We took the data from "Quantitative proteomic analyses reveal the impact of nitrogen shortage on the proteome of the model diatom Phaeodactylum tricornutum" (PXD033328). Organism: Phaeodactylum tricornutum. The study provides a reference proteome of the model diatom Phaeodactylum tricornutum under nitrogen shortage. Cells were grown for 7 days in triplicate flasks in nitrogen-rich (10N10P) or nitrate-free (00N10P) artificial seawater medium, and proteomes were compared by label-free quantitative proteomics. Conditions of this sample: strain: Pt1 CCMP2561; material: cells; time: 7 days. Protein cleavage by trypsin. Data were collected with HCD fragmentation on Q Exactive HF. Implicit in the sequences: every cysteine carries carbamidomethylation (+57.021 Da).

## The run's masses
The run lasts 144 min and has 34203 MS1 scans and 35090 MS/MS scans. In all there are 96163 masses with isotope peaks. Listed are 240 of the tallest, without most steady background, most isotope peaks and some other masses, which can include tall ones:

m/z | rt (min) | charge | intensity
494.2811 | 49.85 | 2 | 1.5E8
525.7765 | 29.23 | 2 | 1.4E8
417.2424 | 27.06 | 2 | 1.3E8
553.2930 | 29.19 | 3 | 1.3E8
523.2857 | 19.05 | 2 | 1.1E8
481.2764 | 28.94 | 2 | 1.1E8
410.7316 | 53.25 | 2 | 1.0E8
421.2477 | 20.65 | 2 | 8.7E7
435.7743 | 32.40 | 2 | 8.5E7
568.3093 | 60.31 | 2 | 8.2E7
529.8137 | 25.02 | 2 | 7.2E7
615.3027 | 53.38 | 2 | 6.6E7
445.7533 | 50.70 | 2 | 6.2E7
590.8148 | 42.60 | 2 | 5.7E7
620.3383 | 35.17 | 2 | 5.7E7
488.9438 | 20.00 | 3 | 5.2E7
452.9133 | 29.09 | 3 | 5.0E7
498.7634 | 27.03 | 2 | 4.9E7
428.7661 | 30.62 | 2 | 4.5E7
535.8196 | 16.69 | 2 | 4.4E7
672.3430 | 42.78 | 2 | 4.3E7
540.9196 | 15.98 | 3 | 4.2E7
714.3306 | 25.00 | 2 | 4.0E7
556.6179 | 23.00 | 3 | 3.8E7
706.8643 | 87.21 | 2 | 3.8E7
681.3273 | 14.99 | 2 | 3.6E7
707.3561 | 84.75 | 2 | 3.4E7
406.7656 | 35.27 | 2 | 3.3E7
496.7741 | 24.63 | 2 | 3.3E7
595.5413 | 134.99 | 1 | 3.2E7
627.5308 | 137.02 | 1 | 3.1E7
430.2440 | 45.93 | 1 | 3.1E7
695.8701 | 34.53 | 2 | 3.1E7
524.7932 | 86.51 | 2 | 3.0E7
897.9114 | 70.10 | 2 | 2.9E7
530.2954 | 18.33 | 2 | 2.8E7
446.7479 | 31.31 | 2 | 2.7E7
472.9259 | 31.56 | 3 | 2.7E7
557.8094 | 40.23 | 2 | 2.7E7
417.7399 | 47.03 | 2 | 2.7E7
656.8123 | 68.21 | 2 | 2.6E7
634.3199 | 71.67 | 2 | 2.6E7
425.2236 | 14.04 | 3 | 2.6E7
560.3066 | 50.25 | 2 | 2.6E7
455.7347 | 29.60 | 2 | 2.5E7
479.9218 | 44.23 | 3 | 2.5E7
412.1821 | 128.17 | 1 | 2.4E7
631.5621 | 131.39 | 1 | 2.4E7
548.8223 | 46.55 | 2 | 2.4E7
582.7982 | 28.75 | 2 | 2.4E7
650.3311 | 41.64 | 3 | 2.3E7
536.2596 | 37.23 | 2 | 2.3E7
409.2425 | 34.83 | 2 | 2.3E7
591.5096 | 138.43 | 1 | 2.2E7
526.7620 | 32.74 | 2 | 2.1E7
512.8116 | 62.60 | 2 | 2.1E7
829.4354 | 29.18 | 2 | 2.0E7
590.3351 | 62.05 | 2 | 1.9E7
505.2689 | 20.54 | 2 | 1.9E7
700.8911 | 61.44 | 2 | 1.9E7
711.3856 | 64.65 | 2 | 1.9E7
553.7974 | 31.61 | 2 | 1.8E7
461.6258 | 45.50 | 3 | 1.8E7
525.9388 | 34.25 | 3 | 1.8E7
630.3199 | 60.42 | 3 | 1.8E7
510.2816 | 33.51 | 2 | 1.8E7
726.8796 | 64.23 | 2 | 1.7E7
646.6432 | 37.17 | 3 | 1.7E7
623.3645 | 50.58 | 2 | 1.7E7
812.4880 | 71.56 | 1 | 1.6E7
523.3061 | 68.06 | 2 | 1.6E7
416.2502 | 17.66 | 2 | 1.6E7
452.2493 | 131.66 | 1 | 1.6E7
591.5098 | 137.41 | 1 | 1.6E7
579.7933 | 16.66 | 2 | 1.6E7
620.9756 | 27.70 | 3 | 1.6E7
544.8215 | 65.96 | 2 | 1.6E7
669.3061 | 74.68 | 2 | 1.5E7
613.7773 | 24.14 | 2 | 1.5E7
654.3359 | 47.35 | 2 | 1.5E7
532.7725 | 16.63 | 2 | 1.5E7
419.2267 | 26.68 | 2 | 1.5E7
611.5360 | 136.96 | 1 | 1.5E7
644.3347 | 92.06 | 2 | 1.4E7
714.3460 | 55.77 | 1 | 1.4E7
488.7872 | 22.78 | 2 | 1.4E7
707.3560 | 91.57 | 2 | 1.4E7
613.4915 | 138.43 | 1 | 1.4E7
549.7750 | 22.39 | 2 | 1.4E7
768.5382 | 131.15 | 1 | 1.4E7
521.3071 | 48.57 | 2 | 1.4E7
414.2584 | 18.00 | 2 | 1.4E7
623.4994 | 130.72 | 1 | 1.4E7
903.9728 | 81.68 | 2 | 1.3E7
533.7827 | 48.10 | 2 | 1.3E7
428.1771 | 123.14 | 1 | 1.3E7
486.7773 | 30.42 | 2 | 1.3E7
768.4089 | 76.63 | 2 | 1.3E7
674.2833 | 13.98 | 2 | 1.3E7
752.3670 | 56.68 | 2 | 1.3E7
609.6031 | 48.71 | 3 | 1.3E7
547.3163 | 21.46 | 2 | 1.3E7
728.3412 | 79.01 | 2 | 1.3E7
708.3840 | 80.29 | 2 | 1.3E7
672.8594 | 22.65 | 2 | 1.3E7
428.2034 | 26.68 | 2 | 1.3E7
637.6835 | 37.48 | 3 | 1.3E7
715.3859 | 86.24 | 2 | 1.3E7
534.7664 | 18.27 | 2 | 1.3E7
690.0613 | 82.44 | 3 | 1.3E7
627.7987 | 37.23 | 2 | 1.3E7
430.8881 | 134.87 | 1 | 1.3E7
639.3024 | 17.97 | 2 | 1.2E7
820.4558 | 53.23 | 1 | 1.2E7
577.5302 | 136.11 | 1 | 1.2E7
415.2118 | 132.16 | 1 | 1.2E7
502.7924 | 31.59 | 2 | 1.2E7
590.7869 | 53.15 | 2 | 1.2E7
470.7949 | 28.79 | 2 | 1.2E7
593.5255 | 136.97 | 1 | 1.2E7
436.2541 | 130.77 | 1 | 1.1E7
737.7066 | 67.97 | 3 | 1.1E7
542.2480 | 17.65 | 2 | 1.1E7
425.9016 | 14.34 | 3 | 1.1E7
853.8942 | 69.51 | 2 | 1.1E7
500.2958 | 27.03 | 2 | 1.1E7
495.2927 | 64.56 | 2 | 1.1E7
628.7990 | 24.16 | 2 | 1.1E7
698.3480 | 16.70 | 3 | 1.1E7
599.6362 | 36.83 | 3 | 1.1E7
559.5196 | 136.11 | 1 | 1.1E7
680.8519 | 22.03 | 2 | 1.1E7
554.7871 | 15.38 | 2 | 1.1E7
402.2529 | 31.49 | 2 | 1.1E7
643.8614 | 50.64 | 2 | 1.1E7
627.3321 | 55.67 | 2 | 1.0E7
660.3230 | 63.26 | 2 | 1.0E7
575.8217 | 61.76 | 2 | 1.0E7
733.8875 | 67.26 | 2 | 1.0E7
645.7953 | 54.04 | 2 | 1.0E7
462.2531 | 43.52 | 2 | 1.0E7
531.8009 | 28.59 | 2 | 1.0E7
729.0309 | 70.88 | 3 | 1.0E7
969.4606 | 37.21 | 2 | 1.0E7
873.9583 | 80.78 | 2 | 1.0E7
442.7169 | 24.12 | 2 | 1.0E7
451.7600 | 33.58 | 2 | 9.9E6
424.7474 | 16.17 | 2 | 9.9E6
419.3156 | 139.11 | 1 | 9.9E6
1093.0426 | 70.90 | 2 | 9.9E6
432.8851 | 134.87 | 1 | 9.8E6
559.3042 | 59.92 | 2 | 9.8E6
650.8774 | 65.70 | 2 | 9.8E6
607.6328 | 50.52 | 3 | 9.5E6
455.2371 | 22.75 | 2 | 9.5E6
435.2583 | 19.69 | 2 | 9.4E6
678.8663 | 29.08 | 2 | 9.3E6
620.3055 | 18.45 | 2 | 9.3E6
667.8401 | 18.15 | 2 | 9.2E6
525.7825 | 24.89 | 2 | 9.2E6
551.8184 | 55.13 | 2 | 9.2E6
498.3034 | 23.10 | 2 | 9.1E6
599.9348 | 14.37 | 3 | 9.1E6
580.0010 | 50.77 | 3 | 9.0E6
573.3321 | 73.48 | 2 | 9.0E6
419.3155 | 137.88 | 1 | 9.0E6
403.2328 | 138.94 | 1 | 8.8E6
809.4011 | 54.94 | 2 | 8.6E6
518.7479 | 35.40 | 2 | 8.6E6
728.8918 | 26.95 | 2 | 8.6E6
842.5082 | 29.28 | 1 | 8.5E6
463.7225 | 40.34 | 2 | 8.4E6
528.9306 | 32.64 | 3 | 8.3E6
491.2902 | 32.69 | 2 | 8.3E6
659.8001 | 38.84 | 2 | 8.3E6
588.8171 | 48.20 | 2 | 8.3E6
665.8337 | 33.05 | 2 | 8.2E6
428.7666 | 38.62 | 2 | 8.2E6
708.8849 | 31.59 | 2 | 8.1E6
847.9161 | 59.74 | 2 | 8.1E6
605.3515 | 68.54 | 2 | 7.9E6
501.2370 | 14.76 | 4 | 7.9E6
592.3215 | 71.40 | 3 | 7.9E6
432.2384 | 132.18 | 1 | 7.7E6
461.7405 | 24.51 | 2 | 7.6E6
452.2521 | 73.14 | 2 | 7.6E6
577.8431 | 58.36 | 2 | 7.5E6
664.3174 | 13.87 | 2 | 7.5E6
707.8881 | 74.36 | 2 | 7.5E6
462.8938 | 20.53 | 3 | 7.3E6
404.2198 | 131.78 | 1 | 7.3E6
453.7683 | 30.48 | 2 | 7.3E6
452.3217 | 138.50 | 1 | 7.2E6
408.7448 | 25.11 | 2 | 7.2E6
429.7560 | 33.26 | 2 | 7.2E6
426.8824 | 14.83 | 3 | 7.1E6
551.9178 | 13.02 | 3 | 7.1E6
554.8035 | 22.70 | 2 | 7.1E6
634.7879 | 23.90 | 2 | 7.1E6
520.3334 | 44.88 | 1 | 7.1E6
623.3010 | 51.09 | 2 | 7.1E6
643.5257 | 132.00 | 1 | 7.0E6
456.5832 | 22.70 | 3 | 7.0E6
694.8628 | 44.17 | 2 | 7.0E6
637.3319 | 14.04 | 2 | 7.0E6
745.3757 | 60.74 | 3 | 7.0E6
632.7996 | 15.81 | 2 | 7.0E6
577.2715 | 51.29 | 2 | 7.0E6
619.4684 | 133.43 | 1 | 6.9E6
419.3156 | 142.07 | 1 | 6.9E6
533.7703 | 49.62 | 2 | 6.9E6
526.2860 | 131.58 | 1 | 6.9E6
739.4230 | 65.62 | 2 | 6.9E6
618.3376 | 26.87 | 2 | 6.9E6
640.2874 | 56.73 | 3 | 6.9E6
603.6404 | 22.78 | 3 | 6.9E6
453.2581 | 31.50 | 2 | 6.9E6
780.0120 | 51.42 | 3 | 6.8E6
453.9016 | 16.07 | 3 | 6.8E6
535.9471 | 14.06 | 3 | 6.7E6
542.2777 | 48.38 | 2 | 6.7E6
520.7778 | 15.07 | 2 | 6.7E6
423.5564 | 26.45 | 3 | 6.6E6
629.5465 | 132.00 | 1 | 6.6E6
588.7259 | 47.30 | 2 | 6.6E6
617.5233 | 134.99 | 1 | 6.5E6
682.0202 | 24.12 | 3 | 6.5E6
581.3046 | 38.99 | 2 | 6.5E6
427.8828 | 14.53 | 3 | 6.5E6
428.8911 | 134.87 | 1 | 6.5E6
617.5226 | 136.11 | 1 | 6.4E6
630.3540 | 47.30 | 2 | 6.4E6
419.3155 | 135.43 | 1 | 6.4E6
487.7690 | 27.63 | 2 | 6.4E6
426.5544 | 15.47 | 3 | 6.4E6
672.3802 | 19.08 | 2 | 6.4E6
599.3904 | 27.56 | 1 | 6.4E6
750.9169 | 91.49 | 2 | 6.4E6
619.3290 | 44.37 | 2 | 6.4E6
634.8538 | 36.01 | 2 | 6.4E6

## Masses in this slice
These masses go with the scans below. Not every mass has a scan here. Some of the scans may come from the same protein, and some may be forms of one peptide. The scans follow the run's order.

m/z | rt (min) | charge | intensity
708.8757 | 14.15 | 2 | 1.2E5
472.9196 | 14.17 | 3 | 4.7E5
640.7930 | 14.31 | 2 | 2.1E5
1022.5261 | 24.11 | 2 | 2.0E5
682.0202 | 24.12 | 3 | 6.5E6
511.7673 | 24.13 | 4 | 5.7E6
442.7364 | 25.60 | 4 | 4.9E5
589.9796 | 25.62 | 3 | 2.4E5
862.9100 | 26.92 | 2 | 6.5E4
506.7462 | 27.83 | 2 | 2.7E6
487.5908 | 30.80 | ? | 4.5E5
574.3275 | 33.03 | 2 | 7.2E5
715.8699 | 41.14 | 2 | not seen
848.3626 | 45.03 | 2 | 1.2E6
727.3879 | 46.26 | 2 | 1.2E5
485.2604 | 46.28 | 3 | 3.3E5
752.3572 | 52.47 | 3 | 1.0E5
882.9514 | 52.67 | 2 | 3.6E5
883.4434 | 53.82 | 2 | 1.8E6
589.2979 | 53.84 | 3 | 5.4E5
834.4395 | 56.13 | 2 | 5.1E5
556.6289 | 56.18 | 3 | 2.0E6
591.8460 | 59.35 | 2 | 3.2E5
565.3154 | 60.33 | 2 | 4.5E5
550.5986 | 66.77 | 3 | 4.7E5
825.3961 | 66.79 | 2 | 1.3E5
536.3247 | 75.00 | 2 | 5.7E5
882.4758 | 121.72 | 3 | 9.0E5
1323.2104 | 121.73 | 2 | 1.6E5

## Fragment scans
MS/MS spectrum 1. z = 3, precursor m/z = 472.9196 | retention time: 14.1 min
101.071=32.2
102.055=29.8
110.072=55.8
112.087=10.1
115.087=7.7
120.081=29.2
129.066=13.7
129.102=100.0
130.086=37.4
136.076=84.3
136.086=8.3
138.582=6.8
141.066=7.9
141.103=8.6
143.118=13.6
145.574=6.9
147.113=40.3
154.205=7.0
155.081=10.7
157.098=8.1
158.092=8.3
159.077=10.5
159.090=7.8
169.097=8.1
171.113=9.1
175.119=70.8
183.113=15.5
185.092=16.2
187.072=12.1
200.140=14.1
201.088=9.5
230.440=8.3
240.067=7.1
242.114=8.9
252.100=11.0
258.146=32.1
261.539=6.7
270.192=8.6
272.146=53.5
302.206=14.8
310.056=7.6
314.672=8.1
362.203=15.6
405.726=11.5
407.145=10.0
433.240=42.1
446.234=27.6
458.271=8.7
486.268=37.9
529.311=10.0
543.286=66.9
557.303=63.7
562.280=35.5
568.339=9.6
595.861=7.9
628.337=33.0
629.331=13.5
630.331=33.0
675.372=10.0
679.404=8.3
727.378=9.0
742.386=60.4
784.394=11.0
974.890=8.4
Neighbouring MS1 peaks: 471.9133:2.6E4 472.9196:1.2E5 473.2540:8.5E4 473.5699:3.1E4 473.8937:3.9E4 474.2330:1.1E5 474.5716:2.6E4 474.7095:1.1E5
Ions assigned:
101.07 immonium Q
102.06 immonium E
112.09 immonium R-NH3
129.10 y1-H2O
130.09 y1-NH3
147.11 y1
258.15 y2-NH3
270.19 b2
314.67 b6++
362.20 y3
433.24 y4
458.27 a4
486.27 b4
529.31 a5
557.30 b5
562.28 y5
628.34 b6
675.37 y6
742.39 b7
Call: LRSEAANLEASQK - 99%
Protein: EF-hand domain-containing protein (PTTT1_LOCUS53768, A0A8J9X9B1)

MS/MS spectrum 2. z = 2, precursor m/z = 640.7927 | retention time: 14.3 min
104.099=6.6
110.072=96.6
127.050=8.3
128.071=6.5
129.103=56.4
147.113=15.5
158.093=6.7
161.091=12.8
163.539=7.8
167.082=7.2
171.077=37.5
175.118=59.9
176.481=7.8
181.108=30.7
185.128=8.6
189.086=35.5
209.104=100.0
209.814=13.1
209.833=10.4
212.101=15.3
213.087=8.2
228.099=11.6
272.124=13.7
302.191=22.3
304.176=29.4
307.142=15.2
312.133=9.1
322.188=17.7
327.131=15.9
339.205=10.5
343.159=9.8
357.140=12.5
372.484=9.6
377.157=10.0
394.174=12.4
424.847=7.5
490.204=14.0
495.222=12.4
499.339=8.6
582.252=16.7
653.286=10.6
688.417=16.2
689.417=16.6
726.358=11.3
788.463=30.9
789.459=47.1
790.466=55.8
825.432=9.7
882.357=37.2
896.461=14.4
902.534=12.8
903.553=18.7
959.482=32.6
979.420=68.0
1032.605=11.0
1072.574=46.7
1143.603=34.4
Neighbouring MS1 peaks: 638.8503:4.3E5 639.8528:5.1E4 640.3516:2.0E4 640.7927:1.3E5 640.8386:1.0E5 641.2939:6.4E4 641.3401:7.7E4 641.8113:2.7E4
Ions assigned:
129.10 y1-H2O
147.11 y1
161.09 a2
171.08 b2-H2O
189.09 b2
307.14 y2
327.13 int PND
394.17 y3
490.20 y9++
495.22 y4
582.25 y5
653.29 y6
882.36 y8
979.42 y9
Call: TSLPNDASTSCK - 99%
Protein: phosphoenolpyruvate carboxykinase (ATP) (ptpepck, F1SXA3)

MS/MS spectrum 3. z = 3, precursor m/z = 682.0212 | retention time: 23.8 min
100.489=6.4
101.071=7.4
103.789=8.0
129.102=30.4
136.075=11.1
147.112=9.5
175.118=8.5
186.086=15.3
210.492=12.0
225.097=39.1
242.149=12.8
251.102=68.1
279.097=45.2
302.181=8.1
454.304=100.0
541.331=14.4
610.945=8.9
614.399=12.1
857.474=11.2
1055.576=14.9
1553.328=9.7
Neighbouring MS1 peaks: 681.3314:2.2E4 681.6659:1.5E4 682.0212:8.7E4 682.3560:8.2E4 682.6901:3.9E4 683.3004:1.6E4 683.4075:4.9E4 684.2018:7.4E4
Ions assigned:
101.07 immonium Q
129.10 y1-H2O
136.08 immonium Y
147.11 y1
251.10 a2
279.10 b2
614.40 y5
857.47 y8
1055.58 y10
Call: DYLQGQIGNPTGADKPNKK - 90%
Protein: fructose-bisphosphate aldolase (Fba3, B7G4R3)

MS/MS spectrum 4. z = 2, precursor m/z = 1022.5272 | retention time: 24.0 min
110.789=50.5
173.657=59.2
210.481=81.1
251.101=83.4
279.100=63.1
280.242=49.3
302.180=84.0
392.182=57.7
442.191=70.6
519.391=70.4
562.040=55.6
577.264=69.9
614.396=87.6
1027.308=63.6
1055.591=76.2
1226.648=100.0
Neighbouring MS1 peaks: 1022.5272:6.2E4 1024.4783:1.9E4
Same neutral mass as scan 3, in a different charge state and at about the same time. The peaks in common include that scan's b2, y5 and y10.
Ions assigned:
251.10 a2
279.10 b2
392.18 b3
442.19 int PTGAD
577.26 b5
614.40 y5
1055.59 y10
1226.65 y12
Call: DYLQGQIGNPTGADKPNKK - 90%
Protein: fructose-bisphosphate aldolase (Fba3, B7G4R3)

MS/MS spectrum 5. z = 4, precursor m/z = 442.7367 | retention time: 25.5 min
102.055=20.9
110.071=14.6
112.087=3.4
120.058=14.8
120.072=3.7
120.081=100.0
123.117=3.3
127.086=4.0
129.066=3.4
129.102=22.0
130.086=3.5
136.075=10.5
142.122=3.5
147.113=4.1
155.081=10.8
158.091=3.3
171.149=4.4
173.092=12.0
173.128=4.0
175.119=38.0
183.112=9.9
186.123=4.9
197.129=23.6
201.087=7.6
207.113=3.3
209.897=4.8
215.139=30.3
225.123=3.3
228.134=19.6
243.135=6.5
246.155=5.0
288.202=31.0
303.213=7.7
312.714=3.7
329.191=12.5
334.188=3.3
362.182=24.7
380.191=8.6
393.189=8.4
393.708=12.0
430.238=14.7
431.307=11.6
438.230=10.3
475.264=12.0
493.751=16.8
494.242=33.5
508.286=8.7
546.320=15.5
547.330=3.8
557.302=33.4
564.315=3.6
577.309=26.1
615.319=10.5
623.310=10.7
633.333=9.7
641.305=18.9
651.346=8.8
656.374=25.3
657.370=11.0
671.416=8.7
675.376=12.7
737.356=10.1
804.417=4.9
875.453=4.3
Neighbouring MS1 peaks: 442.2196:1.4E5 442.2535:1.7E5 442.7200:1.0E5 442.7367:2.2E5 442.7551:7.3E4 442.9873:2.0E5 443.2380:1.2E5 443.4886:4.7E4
Ions assigned:
102.06 a1
110.07 immonium H
112.09 immonium R-NH3
158.09 y1-NH3
175.12 y1
215.14 a2
225.12 b2-H2O
243.14 b2
303.21 y2
362.18 b3-H2O
380.19 b3
393.71 y6-H2O++
431.31 y3
438.23 y7++
475.26 b4-H2O
493.75 y8-H2O++
494.24 y8-NH3++
564.32 b5
633.33 b6-H2O
651.35 b6
657.37 y5-H2O
675.38 y5
804.42 y6
875.45 y7
Call: ELHLASIEAEEDKKR - 99%
Protein: Mitochondrial fission 1 protein (PHATRDRAFT_49399, B7GAG7)

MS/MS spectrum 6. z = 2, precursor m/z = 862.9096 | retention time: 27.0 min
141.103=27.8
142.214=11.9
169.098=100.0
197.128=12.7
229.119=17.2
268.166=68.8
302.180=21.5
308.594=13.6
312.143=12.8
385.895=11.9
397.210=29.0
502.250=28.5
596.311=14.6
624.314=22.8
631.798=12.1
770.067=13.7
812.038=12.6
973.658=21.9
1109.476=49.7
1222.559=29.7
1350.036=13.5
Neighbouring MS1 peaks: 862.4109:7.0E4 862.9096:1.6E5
Ions assigned:
197.13 b2-H2O
268.17 int PAV
397.21 int PAVE
502.25 y5
596.31 a6
624.31 b6
1109.48 b10
1222.56 b11
Call: LTGQSHPNNCIPAVES isolated at M+1 - 60%
Protein: 2-hydroxyacid dehydrogenase (PHATRDRAFT_bd1469, B7S4E4), if the peptide is right

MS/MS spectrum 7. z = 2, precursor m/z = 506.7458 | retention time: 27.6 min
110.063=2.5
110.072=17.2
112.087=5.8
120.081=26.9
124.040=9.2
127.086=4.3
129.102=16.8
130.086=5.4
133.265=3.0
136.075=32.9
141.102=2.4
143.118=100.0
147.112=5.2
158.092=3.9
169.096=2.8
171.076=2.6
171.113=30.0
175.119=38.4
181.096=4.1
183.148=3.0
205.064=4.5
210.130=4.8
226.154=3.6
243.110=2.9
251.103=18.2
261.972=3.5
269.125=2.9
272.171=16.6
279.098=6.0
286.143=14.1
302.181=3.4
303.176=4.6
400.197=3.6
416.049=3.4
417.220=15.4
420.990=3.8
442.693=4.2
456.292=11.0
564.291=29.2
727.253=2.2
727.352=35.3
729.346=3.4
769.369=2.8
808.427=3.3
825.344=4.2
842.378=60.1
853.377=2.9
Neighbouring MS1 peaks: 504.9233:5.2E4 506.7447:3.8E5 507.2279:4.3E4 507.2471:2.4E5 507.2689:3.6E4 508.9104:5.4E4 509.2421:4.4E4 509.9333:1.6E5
Ions assigned:
112.09 immonium R-NH3
120.08 immonium F
136.08 immonium Y
143.12 a2
158.09 y1-NH3
171.11 b2
175.12 y1
243.11 int NQ
251.10 int DY-CO
279.10 int DY
286.14 b3
303.18 y2
400.20 y3-NH3
417.22 y3
564.29 y4
727.35 y5
825.34 y6-NH3
842.38 y6
Call: AVDYFNQR - 99%
Protein: phosphoenolpyruvate carboxykinase (ATP) (ptpepck, F1SXA3)

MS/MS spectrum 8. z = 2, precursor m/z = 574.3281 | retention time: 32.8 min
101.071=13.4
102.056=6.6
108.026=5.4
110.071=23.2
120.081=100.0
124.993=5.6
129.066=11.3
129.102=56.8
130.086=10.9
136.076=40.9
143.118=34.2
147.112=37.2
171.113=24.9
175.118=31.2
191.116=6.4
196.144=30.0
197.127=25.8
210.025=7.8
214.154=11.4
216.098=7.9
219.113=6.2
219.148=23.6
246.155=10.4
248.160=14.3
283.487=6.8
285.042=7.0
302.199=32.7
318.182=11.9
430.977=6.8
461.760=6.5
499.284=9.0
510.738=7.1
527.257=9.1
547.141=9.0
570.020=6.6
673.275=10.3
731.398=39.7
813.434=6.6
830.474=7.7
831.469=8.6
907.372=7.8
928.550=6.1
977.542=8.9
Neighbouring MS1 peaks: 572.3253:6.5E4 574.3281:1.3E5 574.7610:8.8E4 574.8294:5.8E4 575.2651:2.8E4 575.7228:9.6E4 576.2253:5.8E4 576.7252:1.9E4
Ions assigned:
101.07 immonium Q
120.08 immonium F
129.10 y1-H2O
130.09 y1-NH3
143.12 a2
147.11 y1
171.11 b2
318.18 b3
499.28 y4-NH3
731.40 y6
813.43 y7-NH3
830.47 y7
977.54 y8
Call: VAFVSQQQLK - 80%
Protein: Protein phosphatase (PHATR_46903, B5Y454), if the peptide is right

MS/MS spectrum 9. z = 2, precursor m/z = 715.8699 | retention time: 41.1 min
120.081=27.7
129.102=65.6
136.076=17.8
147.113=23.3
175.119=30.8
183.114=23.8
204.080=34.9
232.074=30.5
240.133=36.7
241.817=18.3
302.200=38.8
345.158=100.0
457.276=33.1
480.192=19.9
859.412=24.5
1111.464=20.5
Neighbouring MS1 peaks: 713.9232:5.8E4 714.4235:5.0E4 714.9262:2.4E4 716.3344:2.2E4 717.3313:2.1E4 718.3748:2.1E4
Ions assigned:
129.10 y1-H2O
147.11 y1
204.08 a2
232.07 b2
240.13 int PAA
345.16 b3
457.28 y5
859.41 y8
Call: CALLLNCQPAAAK isolated at M+1 - 90%
Protein: Uncharacterized protein (PTTT1_LOCUS26110, A0A8J9T723)

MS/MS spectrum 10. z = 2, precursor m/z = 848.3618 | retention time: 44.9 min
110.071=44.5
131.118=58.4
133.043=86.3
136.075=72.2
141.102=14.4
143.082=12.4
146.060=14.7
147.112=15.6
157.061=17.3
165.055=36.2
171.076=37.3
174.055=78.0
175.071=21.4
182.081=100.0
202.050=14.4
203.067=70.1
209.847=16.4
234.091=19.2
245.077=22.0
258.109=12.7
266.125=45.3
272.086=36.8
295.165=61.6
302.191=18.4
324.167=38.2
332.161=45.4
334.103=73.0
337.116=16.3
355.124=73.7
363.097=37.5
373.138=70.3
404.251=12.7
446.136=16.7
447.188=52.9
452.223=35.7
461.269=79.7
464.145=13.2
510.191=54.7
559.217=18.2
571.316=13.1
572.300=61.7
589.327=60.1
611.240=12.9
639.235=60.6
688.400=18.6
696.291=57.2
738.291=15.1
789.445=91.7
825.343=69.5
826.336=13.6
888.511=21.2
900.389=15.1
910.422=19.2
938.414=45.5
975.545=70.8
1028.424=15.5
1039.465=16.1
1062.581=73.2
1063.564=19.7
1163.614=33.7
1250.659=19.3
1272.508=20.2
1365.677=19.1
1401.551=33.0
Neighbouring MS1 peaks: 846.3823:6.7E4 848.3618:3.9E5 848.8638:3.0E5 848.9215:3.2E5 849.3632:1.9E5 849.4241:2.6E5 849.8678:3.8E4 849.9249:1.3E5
Ions assigned:
110.07 immonium H
133.04 immonium C(cam)
136.08 immonium Y
175.07 a2
182.08 y1
203.07 b2
295.17 y2
324.17 int SVH
355.12 int QED-H2O
363.10 b3
373.14 int QED
446.14 b4-H2O
452.22 int SVHQ
464.15 b4
510.19 int HQED
559.22 b5-H2O
900.39 b8
1272.51 b11
1401.55 b12
Call: SDCTISVHQEDELY - 99%
Protein: Ferredoxin (petF, A0A6B9XN65)

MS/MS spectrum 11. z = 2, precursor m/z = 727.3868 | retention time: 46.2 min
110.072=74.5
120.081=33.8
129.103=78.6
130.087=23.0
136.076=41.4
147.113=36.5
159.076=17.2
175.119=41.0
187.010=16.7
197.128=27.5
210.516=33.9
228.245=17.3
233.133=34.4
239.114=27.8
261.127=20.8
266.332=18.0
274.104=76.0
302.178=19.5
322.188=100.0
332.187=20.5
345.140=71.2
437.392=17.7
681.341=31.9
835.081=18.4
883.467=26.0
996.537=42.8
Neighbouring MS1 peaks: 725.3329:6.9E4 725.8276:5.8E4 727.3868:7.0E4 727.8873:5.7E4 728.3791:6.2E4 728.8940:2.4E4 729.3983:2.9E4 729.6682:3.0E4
Ions assigned:
110.07 immonium H
129.10 y1-H2O
130.09 y1-NH3
147.11 y1
159.08 b2
274.10 b3
345.14 b4
883.47 y8
996.54 y9
Call: SADALLEASHQLAK - 90%
Protein: Uncharacterized protein (PHATRDRAFT_49924, B7GCB8)

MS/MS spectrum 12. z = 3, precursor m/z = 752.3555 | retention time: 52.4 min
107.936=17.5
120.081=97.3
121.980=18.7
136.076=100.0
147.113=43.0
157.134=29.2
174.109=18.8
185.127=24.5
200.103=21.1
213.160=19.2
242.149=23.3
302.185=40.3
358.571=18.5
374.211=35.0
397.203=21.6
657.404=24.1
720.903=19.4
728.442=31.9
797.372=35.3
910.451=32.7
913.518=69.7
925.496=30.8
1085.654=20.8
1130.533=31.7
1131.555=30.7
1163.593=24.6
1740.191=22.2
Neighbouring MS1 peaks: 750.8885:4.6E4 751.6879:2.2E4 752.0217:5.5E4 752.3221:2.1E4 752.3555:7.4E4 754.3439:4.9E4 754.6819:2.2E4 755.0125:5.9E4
Ions assigned:
136.08 immonium Y
147.11 y1
200.10 b3
397.20 y3
925.50 y9
Call: AGAAAYM(+15.99)GQYEAQSGASLIYSK isolated at M+2 - 35%
Protein: Carboxy-lyase (PHATRDRAFT_56476, B7G2T9), if the peptide is right

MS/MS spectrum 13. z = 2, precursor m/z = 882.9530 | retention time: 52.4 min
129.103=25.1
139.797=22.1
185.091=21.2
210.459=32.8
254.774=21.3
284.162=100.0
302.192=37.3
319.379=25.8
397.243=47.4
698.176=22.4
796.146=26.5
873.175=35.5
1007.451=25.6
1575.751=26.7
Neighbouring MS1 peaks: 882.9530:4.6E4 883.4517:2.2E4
Ions assigned:
129.10 y1-H2O
185.09 b2
284.16 b3
397.24 b4
Call: SPVIIQVSNGGGSFM(+15.99)AGK - 60%
Protein: fructose-bisphosphate aldolase (Fba3, B7G4R3), if the peptide is right

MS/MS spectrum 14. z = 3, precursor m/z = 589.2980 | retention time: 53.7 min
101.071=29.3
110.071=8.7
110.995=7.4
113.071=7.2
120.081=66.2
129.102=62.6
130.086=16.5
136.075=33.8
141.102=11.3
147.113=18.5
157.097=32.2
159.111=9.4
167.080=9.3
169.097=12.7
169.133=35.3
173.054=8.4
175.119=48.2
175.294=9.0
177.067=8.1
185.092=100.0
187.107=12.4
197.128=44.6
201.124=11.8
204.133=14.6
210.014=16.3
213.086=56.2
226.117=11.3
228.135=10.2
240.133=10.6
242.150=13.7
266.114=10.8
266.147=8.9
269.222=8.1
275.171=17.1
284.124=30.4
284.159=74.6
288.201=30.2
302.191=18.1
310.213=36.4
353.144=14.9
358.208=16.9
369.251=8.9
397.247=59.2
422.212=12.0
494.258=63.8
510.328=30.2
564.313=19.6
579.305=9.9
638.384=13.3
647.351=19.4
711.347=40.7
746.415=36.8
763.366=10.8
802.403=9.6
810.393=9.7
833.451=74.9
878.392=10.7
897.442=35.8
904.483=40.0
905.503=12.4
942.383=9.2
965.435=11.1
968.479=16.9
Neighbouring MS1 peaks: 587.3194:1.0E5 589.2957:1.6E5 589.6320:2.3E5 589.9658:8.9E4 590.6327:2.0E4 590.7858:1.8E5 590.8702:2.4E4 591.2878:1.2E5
Ions assigned:
101.07 immonium Q
120.08 immonium F
129.10 y1-H2O
130.09 y1-NH3
147.11 y1
157.10 a2
167.08 b2-H2O
185.09 b2
187.11 y2-NH3
204.13 y2
266.15 b3-H2O
275.17 y3
284.16 b3
310.21 int PVI
358.21 y4-CH4SO
369.25 a4
397.25 b4
422.21 y4
510.33 b5
638.38 b6
942.38 y10
965.44 y11-CH4SO
Call: SPVIIQVSN(+0.98)GGGSFM(+15.99)AGK - 90%
Protein: fructose-bisphosphate aldolase (Fba3, B7G4R3)

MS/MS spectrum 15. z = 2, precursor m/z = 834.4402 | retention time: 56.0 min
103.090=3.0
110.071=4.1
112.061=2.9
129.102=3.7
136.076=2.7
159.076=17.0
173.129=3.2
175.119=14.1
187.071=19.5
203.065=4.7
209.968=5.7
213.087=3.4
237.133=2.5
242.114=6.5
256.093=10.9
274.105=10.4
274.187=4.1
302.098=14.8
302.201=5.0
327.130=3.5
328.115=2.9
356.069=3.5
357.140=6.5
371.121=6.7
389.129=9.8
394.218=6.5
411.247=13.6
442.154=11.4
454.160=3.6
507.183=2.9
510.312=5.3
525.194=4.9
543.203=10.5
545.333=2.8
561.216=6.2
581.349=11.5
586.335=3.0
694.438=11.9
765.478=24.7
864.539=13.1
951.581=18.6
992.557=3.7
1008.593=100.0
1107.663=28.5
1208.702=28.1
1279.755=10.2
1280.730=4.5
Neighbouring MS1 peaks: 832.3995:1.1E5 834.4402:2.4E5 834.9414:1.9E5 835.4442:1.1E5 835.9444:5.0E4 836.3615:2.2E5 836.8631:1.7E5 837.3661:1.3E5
Ions assigned:
110.07 immonium H
159.08 a2
175.12 y1
187.07 b2
203.07 int DS
237.13 int VH
274.11 a3
274.19 y2
302.10 b3
371.12 b4-H2O
389.13 b4
394.22 y3-NH3
411.25 y3
442.15 b5-H2O
510.31 y4
543.20 b6-H2O
545.33 y11-H2O++
561.22 b6
581.35 y5
694.44 y6
765.48 y7
864.54 y8
951.58 y9
1008.59 y10
1107.66 y11
1208.70 y12
1279.76 y13
Call: DADSATVGSVALAVHVR - 99%
Protein: fructose-bisphosphate aldolase (Fba3, B7G4R3)

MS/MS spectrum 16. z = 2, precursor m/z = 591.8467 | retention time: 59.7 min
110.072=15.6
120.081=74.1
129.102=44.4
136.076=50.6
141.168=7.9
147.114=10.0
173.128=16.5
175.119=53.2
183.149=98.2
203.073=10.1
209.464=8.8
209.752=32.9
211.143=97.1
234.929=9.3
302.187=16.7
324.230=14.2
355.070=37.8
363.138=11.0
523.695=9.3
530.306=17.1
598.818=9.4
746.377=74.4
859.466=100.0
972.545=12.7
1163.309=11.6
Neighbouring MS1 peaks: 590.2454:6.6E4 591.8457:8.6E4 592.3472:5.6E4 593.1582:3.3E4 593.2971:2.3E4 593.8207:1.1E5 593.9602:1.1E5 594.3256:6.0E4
Ions assigned:
175.12 y1
183.15 a2
211.14 b2
324.23 b3
530.31 y5
746.38 y7
859.47 y8
972.55 y9
Call: IPIISEAVNAR - 99%
Protein: EF-hand domain-containing protein (PTTT1_LOCUS53768, A0A8J9X9B1)

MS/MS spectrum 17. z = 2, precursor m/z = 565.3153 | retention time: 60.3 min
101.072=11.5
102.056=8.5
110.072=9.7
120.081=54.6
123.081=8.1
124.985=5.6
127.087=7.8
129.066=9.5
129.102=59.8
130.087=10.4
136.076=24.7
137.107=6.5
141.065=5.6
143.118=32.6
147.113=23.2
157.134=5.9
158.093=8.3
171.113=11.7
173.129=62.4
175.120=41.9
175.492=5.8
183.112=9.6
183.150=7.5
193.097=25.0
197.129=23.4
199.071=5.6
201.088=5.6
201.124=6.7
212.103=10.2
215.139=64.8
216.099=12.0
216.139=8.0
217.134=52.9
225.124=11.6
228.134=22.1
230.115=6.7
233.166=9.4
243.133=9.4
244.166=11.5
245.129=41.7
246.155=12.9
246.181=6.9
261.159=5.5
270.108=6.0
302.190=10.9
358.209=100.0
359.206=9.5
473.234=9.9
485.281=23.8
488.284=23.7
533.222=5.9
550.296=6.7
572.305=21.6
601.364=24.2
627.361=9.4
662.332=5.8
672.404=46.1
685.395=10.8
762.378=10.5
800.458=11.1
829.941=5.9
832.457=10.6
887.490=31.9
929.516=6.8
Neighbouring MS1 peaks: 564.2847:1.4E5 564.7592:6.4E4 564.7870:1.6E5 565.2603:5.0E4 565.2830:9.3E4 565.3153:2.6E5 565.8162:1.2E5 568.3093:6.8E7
Ions assigned:
120.08 immonium F
129.10 y1-H2O
130.09 y1-NH3
147.11 y1
173.13 a2
183.11 b2-H2O
201.12 b2
261.16 y2
358.21 y3
473.23 y4
572.31 y5
685.40 y6
832.46 y7
929.52 y8
Call: TVPFLVDPNK - 99%
Protein: GST N-terminal domain-containing protein (PTTT1_LOCUS29543, A0A8J9S9M7)

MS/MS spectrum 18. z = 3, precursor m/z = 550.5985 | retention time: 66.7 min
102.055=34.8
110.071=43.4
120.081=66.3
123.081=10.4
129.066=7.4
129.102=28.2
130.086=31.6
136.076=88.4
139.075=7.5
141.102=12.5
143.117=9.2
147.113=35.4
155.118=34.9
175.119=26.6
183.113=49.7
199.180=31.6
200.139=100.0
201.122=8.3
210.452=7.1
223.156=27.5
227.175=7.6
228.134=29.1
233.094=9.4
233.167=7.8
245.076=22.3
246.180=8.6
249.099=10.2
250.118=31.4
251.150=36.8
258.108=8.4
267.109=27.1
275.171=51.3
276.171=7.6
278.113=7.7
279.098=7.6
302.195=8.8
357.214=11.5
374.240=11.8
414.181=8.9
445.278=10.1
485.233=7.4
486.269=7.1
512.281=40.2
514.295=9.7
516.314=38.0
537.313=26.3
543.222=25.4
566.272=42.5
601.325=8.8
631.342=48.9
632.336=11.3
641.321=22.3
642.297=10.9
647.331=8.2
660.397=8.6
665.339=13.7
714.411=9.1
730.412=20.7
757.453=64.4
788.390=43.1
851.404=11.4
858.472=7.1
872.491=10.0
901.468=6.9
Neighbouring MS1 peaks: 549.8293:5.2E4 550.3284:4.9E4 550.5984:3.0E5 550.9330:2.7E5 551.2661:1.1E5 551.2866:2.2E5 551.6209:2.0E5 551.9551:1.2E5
Ions assigned:
102.06 immonium E
110.07 immonium H
120.08 immonium F
129.10 y1-H2O
130.09 y1-NH3
136.08 immonium Y
147.11 y1
200.14 a2
228.13 b2
246.18 y2
357.21 y3-H2O
512.28 y4
543.22 int FEHE
641.32 y5
788.39 y6
901.47 y7
Call: NLNYDEIFEHEVK - 99%
Protein: phosphoenolpyruvate carboxykinase (ATP) (ptpepck, F1SXA3)

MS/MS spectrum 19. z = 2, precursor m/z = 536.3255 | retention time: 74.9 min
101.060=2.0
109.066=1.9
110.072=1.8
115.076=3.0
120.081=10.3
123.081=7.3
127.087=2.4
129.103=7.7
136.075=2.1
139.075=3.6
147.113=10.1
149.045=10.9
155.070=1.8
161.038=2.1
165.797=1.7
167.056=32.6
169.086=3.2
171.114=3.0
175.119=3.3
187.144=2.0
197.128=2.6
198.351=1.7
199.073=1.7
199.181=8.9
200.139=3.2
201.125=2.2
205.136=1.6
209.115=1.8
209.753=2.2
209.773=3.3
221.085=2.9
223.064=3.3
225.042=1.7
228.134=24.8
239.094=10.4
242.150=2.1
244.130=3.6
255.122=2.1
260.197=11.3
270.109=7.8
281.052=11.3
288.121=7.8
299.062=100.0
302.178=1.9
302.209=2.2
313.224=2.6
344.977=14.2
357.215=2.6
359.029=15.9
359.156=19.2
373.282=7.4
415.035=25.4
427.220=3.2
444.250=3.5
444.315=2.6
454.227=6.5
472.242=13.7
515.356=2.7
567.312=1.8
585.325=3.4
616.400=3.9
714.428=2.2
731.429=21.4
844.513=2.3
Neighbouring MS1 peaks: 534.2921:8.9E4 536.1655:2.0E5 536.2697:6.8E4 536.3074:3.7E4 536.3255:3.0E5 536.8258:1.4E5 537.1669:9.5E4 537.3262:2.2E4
Ions assigned:
129.10 y1-H2O
147.11 y1
200.14 a3
228.13 b3
260.20 y2
357.22 y7-H2O++
373.28 y3
444.32 y4
515.36 y5
616.40 y6
731.43 y7
844.51 y8
Call: GGLIDTAALLK - 99%
Protein: 2-hydroxyacid dehydrogenase (PHATRDRAFT_bd1469, B7S4E4)

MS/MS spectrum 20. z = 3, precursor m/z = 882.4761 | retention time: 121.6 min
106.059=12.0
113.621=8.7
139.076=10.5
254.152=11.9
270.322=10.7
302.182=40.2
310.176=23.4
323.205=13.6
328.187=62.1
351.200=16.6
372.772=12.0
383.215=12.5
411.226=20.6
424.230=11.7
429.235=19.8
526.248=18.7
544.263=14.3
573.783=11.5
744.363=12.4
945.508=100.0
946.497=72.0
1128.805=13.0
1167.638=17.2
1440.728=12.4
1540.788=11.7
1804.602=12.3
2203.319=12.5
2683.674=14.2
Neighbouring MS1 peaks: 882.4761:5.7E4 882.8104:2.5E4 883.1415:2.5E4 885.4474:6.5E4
Ions assigned:
254.15 int PGV
310.18 b3-H2O
328.19 b3
351.20 int VPPG
383.22 y3
411.23 b4-H2O
429.24 b4
526.25 b5-H2O
544.26 b5
945.51 y18++
1167.64 y10
1440.73 y13
Call: (+42.01)-ATITDLVPPGVVTGDNLTTLLEHAR - 90%
Protein: fructose-bisphosphate aldolase (Fba3, B7G4R3)

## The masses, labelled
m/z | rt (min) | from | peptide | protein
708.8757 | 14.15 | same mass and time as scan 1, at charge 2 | LRSEAANLEASQK | EF-hand domain-containing protein (A0A8J9X9B1)
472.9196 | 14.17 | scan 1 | LRSEAANLEASQK | EF-hand domain-containing protein (A0A8J9X9B1)
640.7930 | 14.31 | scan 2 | TSLPNDASTSCK | ptpepck
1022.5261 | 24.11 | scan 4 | DYLQGQIGNPTGADKPNKK | Fba3
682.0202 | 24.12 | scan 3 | DYLQGQIGNPTGADKPNKK | Fba3
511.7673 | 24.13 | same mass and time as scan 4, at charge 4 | DYLQGQIGNPTGADKPNKK | Fba3
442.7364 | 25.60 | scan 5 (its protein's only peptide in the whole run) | ELHLASIEAEEDKKR | Mitochondrial fission 1 protein (B7GAG7) (rests on one peptide)
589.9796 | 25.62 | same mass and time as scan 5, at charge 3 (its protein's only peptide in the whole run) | ELHLASIEAEEDKKR | Mitochondrial fission 1 protein (B7GAG7) (rests on one peptide)
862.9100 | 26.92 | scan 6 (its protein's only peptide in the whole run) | LTGQSHPNNCIPAVES isolated at M+1 (uncertain) | 2-hydroxyacid dehydrogenase (B7S4E4), if the peptide is right (rests on one peptide)
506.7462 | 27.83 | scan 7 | AVDYFNQR | ptpepck
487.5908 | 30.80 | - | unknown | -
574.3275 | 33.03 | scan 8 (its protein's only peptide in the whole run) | VAFVSQQQLK (uncertain) | Protein phosphatase (B5Y454), if the peptide is right (rests on one peptide)
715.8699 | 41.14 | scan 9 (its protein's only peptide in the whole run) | CALLLNCQPAAAK isolated at M+1 | Uncharacterized protein (A0A8J9T723) (rests on one peptide)
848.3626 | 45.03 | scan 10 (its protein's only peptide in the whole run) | SDCTISVHQEDELY | petF (rests on one peptide)
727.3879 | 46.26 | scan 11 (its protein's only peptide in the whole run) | SADALLEASHQLAK | Uncharacterized protein (B7GCB8) (rests on one peptide)
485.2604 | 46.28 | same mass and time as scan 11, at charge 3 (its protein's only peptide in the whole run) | SADALLEASHQLAK | Uncharacterized protein (B7GCB8) (rests on one peptide)
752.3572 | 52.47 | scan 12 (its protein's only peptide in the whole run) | AGAAAYM(+15.99)GQYEAQSGASLIYSK isolated at M+2 (only a guess) | Carboxy-lyase (B7G2T9), if the peptide is right (rests on one peptide)
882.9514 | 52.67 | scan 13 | SPVIIQVSNGGGSFM(+15.99)AGK (uncertain) | Fba3, if the peptide is right
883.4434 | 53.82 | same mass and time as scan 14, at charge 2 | SPVIIQVSN(+0.98)GGGSFM(+15.99)AGK | Fba3
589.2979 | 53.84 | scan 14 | SPVIIQVSN(+0.98)GGGSFM(+15.99)AGK | Fba3
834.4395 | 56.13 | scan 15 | DADSATVGSVALAVHVR | Fba3
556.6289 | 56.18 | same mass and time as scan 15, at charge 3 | DADSATVGSVALAVHVR | Fba3
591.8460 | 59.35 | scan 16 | IPIISEAVNAR | EF-hand domain-containing protein (A0A8J9X9B1)
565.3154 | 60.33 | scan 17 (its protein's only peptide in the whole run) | TVPFLVDPNK | GST N-terminal domain-containing protein (A0A8J9S9M7) (rests on one peptide)
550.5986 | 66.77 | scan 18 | NLNYDEIFEHEVK | ptpepck
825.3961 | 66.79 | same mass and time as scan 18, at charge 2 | NLNYDEIFEHEVK | ptpepck
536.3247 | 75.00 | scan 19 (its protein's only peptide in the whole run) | GGLIDTAALLK | 2-hydroxyacid dehydrogenase (B7S4E4) (rests on one peptide)
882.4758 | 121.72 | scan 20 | (+42.01)-ATITDLVPPGVVTGDNLTTLLEHAR | Fba3
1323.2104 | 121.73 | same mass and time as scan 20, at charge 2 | (+42.01)-ATITDLVPPGVVTGDNLTTLLEHAR | Fba3

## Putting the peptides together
- Scans 1 and 16: 2 peptides of EF-hand domain-containing protein (PTTT1_LOCUS53768, A0A8J9X9B1). These scans cover residues 75-87 and 343-353 of its 390 residues.
- Scans 2, 7 and 18: 3 peptides of phosphoenolpyruvate carboxykinase (ATP) (ptpepck, F1SXA3). These scans cover residues 52-63, 100-112 and 177-184 of its 612 residues.
- Scans 3, 4, 14, 15 and 20: 4 peptides of fructose-bisphosphate aldolase (Fba3, B7G4R3). These scans cover residues 2-26, 55-72, 76-92 and 307-325 of its 400 residues. Scan 13 may belong here too.